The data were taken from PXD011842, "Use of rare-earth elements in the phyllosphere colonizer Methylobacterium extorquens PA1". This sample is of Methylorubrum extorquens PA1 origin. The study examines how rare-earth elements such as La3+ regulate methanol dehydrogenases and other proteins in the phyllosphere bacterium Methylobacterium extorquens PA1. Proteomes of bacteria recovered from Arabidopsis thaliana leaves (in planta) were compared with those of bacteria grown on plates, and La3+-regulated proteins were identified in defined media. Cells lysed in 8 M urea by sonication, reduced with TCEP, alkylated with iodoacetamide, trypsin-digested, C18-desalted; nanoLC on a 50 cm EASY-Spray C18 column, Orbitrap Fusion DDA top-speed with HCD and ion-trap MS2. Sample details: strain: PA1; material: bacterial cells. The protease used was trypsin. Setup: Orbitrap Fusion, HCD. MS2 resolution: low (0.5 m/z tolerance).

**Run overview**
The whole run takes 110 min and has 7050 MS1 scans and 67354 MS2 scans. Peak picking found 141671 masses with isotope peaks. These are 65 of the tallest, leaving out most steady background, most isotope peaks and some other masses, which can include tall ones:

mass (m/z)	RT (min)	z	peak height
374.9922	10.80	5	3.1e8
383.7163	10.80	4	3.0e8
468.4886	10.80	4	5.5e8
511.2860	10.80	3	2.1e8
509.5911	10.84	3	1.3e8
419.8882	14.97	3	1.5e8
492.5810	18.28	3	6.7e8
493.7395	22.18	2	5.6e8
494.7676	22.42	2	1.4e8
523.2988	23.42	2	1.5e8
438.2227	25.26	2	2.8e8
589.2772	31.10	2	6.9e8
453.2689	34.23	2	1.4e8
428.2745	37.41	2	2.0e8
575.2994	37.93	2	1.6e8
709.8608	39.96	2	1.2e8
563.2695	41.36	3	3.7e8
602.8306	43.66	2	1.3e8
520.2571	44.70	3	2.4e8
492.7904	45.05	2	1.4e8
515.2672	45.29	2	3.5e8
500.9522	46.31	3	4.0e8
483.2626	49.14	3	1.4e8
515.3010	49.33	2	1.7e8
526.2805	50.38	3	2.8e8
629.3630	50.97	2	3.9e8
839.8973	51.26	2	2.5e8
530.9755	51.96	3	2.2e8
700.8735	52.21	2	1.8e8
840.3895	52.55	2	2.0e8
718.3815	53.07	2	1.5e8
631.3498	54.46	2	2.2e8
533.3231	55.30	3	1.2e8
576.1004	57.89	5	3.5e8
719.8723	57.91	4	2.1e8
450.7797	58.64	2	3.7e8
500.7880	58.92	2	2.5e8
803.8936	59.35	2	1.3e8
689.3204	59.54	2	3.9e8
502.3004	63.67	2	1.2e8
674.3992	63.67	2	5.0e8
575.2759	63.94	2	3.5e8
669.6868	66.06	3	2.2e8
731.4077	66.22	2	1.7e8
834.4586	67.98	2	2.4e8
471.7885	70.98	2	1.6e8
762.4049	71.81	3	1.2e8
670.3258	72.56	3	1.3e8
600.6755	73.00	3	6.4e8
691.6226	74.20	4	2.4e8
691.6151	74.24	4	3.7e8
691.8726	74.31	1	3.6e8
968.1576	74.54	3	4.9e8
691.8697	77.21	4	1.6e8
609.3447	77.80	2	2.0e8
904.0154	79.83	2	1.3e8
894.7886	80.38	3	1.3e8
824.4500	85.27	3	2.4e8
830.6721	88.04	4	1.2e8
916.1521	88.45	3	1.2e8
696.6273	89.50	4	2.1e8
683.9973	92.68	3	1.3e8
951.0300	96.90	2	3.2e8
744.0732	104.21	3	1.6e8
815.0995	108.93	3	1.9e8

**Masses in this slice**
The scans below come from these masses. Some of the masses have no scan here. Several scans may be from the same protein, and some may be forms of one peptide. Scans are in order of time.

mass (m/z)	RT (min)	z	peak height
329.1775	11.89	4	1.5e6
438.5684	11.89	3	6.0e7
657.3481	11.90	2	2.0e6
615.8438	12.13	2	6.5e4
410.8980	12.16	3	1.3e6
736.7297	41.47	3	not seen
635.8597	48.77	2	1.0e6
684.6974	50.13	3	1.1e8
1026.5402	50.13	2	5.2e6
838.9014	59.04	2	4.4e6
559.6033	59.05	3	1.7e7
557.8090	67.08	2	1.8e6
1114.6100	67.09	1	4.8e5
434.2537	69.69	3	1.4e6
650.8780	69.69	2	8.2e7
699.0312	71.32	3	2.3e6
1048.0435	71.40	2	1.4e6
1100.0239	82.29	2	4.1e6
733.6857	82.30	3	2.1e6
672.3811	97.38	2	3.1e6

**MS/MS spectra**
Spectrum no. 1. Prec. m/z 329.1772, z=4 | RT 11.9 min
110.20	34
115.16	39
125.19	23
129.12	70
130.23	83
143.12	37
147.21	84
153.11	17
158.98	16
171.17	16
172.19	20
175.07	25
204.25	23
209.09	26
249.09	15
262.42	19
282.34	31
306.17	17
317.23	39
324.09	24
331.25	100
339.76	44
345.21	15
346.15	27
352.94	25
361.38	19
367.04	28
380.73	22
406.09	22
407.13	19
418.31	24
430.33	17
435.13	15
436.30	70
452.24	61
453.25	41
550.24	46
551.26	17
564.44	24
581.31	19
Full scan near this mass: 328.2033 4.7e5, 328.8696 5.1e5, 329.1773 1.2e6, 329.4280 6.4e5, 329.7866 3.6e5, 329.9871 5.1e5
Top candidate: KSVHEPMSTGLK, 0.99
Peak annotations: [(147.21, "y1"), (129.12, "y1-H2O"), (452.24, "b4"), (550.24, "y10++"), (339.76, "b6++"), (317.23, "y3"), (110.20, "H immonium"), (367.04, "y10+++ or y7++"), (418.31, "y4"), (581.31, "b5")]

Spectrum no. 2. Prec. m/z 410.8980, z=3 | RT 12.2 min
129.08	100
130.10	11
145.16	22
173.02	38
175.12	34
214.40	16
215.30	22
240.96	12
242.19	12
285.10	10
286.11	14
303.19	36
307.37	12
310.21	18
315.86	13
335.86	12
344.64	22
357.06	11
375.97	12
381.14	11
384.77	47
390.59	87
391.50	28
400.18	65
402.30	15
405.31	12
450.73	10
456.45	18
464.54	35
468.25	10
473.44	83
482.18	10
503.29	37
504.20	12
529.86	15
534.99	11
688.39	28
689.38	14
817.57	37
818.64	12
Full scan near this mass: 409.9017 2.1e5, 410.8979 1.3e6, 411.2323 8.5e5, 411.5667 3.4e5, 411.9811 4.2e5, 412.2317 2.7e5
Top candidate: (carb)-EIKEGQTVKR, 0.85
Peak annotations: [(473.44, "y8++"), (173.02, "b1"), (817.57, "y7"), (503.29, "y4"), (303.19, "y2"), (464.54, "b8++ or y8-H2O++"), (175.12, "y1"), (688.39, "y6"), (344.64, "y6++"), (529.86, "y9++"), (402.30, "y3"), (689.38, "y6 isotope"), (286.11, "b2"), (307.37, "y5-H2O++"), (818.64, "y7 isotope"), (335.86, "y6-H2O++"), (504.20, "y4 isotope")]

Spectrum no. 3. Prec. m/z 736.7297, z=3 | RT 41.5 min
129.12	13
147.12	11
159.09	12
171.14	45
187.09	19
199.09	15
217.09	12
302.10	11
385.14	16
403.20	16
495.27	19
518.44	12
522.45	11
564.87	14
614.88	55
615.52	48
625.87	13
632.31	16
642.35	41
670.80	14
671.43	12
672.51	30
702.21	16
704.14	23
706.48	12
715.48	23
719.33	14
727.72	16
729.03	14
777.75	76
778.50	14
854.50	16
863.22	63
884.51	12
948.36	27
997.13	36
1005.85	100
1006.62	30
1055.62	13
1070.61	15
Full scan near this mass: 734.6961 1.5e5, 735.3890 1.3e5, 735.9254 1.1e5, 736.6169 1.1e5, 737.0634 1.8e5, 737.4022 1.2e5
Top candidate: VVDGLGNPIDGKGPIQSTERR, 0.90
Peak annotations: [(1005.85, "y19++"), (777.75, "y14++"), (863.22, "y16++"), (614.88, "y11++"), (171.14, "a2"), (672.51, "y12++"), (948.36, "y18++"), (199.09, "b2"), (670.80, "y19+++"), (729.03, "y13++"), (522.45, "y9++")]

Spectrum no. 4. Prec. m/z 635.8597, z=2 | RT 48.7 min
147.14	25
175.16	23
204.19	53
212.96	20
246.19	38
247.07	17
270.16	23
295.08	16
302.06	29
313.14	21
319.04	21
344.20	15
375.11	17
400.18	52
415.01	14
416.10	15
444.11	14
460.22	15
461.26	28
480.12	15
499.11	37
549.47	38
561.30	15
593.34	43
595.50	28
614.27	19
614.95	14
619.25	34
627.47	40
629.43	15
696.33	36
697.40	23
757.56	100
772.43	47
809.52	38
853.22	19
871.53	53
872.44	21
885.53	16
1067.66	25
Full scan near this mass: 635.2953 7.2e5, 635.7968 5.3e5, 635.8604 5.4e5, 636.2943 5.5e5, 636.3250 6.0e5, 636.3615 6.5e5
Top candidate: no peptide assigned

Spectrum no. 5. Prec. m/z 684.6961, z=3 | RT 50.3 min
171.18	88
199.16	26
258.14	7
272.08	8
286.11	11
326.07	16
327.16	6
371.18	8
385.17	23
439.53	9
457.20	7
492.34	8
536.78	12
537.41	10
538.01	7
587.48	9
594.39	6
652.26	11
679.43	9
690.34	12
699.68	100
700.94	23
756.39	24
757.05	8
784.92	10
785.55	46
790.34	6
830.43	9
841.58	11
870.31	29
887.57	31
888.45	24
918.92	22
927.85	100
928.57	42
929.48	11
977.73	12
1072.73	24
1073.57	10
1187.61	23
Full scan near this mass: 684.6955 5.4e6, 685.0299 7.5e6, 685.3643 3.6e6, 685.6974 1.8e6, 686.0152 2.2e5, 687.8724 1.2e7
Compared with scan 3, the neutral mass is about 156.10 Da lighter. Shared peaks include that scan's b2. Moved by the same mass, divided by the ion's charge: that scan's y11++ to 536.78 (y10++ here), y12++ to 594.39 (y11++ here), y14++ to 699.68 (y13++ here), y16++ to 784.92 (y15++ here), y18++ to 870.31 (y17++ here).
Top candidate: VVDGLGNPIDGKGPIQSTER, 0.99
Peak annotations: [(927.85, "y18++"), (699.68, "y13++"), (171.18, "a2"), (887.57, "y8"), (870.31, "y17++"), (199.16, "b2"), (1072.73, "y10"), (756.39, "y14++"), (1187.61, "y11"), (536.78, "y10++"), (841.58, "y16++"), (286.11, "y2-H2O or a3"), (1073.57, "y10 isotope"), (784.92, "y15++"), (830.43, "y7"), (492.34, "y4"), (371.18, "b4"), (594.39, "y11++")]

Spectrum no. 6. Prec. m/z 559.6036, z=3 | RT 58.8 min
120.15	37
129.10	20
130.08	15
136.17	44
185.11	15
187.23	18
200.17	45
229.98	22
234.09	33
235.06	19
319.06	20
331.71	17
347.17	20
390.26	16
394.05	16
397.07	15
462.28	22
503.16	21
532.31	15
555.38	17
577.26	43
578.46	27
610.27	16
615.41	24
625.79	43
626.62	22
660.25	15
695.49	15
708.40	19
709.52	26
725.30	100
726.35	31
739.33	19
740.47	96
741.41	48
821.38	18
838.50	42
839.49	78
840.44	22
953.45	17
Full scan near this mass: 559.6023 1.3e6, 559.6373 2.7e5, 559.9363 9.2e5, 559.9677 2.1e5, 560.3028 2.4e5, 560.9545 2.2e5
Top candidate: DNGMHAVIVYDDLSK, 0.99
Peak annotations: [(725.30, "b7"), (740.47, "y6"), (839.49, "y7"), (741.41, "y6 isotope"), (136.17, "Y immonium"), (577.26, "y5"), (838.50, "b8"), (234.09, "y2"), (726.35, "b7 isotope"), (229.98, "b2"), (840.44, "y7 isotope"), (462.28, "y4"), (129.10, "y1-H2O"), (347.17, "y3"), (821.38, "y7-H2O or b8-NH3"), (555.38, "b5")]

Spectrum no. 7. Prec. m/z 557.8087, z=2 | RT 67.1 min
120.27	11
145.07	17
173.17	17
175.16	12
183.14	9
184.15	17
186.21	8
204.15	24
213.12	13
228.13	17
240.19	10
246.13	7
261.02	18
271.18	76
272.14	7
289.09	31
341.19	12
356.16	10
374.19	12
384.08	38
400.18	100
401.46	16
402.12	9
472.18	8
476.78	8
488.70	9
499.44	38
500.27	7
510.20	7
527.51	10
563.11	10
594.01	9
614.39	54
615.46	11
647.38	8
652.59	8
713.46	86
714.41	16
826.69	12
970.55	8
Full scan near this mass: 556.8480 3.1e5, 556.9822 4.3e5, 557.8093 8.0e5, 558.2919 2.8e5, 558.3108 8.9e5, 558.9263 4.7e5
Top candidate: (carb)-TGSIVDVPVGK, 0.90
Peak annotations: [(400.18, "y4"), (713.46, "y7"), (271.18, "b3-H2O"), (614.39, "y6"), (499.44, "y5"), (384.08, "b4-H2O"), (289.09, "b3"), (204.15, "y2"), (261.02, "a3"), (145.07, "b1"), (184.15, "b2-H2O"), (714.41, "y7 isotope"), (374.19, "a4"), (615.46, "y6 isotope"), (402.12, "b4"), (970.55, "y10"), (476.78, "y10-H2O++"), (186.21, "y2-H2O"), (500.27, "y5 isotope")]

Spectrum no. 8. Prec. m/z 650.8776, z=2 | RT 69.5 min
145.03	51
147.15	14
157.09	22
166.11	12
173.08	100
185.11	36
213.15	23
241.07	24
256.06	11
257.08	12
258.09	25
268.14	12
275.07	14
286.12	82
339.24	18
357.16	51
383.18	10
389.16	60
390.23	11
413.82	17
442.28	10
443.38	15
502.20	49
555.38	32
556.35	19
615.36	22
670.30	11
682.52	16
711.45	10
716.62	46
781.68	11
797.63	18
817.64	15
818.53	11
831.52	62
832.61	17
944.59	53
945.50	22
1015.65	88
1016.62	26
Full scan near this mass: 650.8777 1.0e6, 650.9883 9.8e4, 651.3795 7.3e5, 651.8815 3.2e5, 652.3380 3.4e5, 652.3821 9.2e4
Top candidate: TAIALDTILNQK, 0.99
Peak annotations: [(173.08, "b2"), (1015.65, "y9"), (286.12, "b3"), (831.52, "y7"), (389.16, "y3"), (944.59, "y8"), (145.03, "a2"), (357.16, "b4"), (502.20, "y4"), (716.62, "y6"), (1016.62, "y9 isotope"), (258.09, "a3 or y2-NH3"), (945.50, "y8 isotope"), (615.36, "y5"), (339.24, "b4-H2O"), (832.61, "y7 isotope"), (147.15, "y1"), (275.07, "y2"), (268.14, "b3-H2O"), (257.08, "y2-H2O"), (390.23, "y3 isotope"), (442.28, "a5")]

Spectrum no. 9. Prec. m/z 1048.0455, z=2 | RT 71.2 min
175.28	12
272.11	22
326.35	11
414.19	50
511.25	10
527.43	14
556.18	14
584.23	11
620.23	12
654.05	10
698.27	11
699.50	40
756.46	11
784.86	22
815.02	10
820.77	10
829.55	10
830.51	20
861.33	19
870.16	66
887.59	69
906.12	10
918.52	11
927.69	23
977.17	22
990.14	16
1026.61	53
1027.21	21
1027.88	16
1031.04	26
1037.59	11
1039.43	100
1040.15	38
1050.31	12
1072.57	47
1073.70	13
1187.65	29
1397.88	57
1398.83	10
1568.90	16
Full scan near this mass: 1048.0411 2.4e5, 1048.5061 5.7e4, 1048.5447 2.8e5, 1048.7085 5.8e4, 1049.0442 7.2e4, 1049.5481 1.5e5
Against scan 5, this peptide measures about 43.01 Da heavier. The peaks in common include scan 5's y8, y10, y11, y13++, y14++, y15++, y17++ and y18++. Shifted by that mass: that scan's b4 to 414.19.
Top candidate: (carb)-VVDGLGNPIDGKGPIQSTER, 0.85
Peak annotations: [(1039.43, "p-H2O++"), (887.59, "y8"), (870.16, "y17++"), (1397.88, "y13"), (414.19, "b4"), (1072.57, "y10"), (699.50, "y13++"), (1187.65, "y11"), (927.69, "y18++"), (977.17, "y19++"), (784.86, "y15++"), (830.51, "y7"), (1568.90, "y15"), (527.43, "b5"), (556.18, "a6"), (1073.70, "y10 isotope"), (620.23, "y5"), (175.28, "y1"), (918.52, "y18-H2O++"), (698.27, "b7"), (584.23, "b6"), (756.46, "y14++"), (1398.83, "y13 isotope")]

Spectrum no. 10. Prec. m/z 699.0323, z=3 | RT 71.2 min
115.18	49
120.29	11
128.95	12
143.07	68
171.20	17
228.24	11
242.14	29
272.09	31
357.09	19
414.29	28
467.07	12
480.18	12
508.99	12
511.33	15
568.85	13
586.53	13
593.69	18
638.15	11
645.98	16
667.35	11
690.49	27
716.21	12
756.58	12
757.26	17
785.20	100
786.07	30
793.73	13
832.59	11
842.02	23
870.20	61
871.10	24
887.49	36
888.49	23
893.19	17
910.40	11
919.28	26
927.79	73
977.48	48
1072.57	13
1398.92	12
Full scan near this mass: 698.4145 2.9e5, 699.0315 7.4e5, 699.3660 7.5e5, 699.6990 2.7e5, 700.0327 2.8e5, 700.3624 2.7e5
Top candidate: (carb)-VVDGLGNPIDGKGPIQSTER, 0.40
Peak annotations: [(785.20, "y15++"), (927.79, "y18++"), (143.07, "b1"), (870.20, "y17++"), (115.18, "a1"), (977.48, "y19++"), (887.49, "y8"), (242.14, "b2"), (414.29, "b4"), (690.49, "y13-H2O++"), (888.49, "y8 isotope"), (357.09, "b3"), (1072.57, "y10"), (756.58, "y14++"), (832.59, "y16-H2O++")]

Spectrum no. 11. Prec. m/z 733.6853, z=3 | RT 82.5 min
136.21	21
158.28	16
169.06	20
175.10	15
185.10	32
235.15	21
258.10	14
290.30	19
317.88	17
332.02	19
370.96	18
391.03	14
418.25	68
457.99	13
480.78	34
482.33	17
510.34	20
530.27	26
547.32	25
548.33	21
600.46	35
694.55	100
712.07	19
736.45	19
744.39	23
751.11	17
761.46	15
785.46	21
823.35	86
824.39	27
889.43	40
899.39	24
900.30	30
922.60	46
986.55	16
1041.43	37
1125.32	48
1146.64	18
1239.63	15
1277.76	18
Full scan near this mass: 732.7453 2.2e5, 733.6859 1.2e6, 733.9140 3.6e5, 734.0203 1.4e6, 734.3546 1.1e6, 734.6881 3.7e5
Top candidate: VYGLDNVQAGEMVEFESGVR, 0.99
Peak annotations: [(694.55, "y6"), (823.35, "y7"), (418.25, "y4"), (922.60, "y8"), (889.43, "b8"), (480.78, "b9++"), (824.39, "y7 isotope"), (530.27, "b5-H2O or y5-NH3"), (547.32, "y5"), (744.39, "b7-NH3 or b14-H2O++"), (235.15, "a2"), (136.21, "Y immonium"), (1146.64, "b11"), (1277.76, "b12"), (1239.63, "y11"), (175.10, "y1"), (761.46, "b7")]

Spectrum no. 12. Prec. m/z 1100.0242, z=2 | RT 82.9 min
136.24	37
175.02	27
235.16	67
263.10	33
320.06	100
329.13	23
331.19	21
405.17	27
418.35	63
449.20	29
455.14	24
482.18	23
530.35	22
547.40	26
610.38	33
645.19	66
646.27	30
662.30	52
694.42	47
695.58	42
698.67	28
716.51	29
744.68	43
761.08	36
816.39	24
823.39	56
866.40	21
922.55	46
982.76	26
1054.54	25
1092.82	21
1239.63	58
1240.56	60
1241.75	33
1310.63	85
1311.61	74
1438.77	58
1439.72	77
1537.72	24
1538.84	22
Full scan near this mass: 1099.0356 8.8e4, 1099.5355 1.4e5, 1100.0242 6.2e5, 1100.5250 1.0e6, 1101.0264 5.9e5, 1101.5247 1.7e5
Same neutral mass as scan 11, at another charge and at about the same time. The peaks in common include that scan's y1, y4, y5, y6, y7, y8 and y11.
Top candidate: VYGLDNVQAGEMVEFESGVR, 0.99
Peak annotations: [(320.06, "b3"), (1310.63, "y12"), (1311.61, "y12 isotope"), (235.16, "a2"), (645.19, "b6-NH3"), (418.35, "y4"), (1239.63, "y11"), (1438.77, "y13"), (823.39, "y7"), (662.30, "b6"), (694.42, "y6"), (922.55, "y8"), (136.24, "Y immonium"), (263.10, "b2"), (646.27, "b6-NH3 isotope"), (175.02, "y1"), (405.17, "a4"), (547.40, "y5"), (1537.72, "y14"), (1538.84, "y14 isotope"), (530.35, "b5-H2O or y5-NH3"), (331.19, "y3")]

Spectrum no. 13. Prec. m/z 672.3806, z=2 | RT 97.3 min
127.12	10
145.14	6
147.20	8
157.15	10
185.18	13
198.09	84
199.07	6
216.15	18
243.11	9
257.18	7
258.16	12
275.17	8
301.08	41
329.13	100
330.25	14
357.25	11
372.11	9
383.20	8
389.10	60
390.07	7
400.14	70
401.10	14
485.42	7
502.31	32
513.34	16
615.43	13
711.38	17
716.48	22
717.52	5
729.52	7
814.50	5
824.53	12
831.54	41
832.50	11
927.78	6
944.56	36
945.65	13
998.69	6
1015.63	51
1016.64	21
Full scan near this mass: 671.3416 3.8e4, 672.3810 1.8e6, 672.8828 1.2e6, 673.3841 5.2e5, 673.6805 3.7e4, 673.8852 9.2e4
Relative to scan 8, this peptide measures about 43.01 Da heavier. The peaks in common include scan 8's y2, y3, y4, y5, y6, y7, y8 and y9. Moved by the same mass: scan 8's b2 to 216.15, b3 to 329.13, b4 to 400.14.
Top candidate: (carb)-TAIALDTILNQK, 0.90
Peak annotations: [(329.13, "b3"), (198.09, "b2-H2O"), (400.14, "b4"), (389.10, "y3"), (1015.63, "y9"), (831.54, "y7"), (301.08, "a3"), (944.56, "y8"), (502.31, "y4"), (716.48, "y6"), (1016.64, "y9 isotope"), (216.15, "b2"), (711.38, "b7-H2O"), (513.34, "b5"), (401.10, "b4 isotope"), (945.65, "y8 isotope"), (615.43, "y5"), (824.53, "b8-H2O"), (258.16, "y2-NH3"), (832.50, "y7 isotope"), (275.17, "y2"), (147.20, "y1"), (383.20, "b4-NH3"), (729.52, "b7"), (390.07, "y3 isotope"), (257.18, "y2-H2O"), (998.69, "y9-NH3"), (145.14, "b1"), (717.52, "y6 isotope")]

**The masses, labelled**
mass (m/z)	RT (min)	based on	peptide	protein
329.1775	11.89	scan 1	KSVHEPMSTGLK	atpA
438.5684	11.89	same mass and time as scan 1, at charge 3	KSVHEPMSTGLK	atpA
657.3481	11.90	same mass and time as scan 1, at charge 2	KSVHEPMSTGLK	atpA
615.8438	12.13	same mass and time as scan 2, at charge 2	(carb)-EIKEGQTVKR	atpA
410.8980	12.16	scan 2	(carb)-EIKEGQTVKR	atpA
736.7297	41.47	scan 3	VVDGLGNPIDGKGPIQSTERR	atpA
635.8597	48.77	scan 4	unknown	-
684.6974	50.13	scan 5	VVDGLGNPIDGKGPIQSTER	atpA
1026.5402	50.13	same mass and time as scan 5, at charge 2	VVDGLGNPIDGKGPIQSTER	atpA
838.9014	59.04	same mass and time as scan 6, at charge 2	DNGMHAVIVYDDLSK	atpA
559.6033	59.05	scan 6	DNGMHAVIVYDDLSK	atpA
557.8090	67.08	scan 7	(carb)-TGSIVDVPVGK	atpA
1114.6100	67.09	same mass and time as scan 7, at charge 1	(carb)-TGSIVDVPVGK	atpA
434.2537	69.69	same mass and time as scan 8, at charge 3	TAIALDTILNQK	atpA
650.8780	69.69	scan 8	TAIALDTILNQK	atpA
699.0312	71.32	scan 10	(carb)-VVDGLGNPIDGKGPIQSTER (only a guess)	atpA, if the peptide is right
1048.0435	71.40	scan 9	(carb)-VVDGLGNPIDGKGPIQSTER	atpA
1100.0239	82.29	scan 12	VYGLDNVQAGEMVEFESGVR	atpA
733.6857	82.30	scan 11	VYGLDNVQAGEMVEFESGVR	atpA
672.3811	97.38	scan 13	(carb)-TAIALDTILNQK	atpA

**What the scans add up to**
- Scans 1, 2, 3, 5, 6, 7, 8, 9, 11, 12 and 13: 8 peptides of ATP synthase subunit alpha (atpA, A9W2R3, Methylorubrum extorquens). These scans cover residues 41-60, 81-101, 107-127, 140-151, 176-187 and 259-273 of its 509 residues. Scan 10 may belong here too.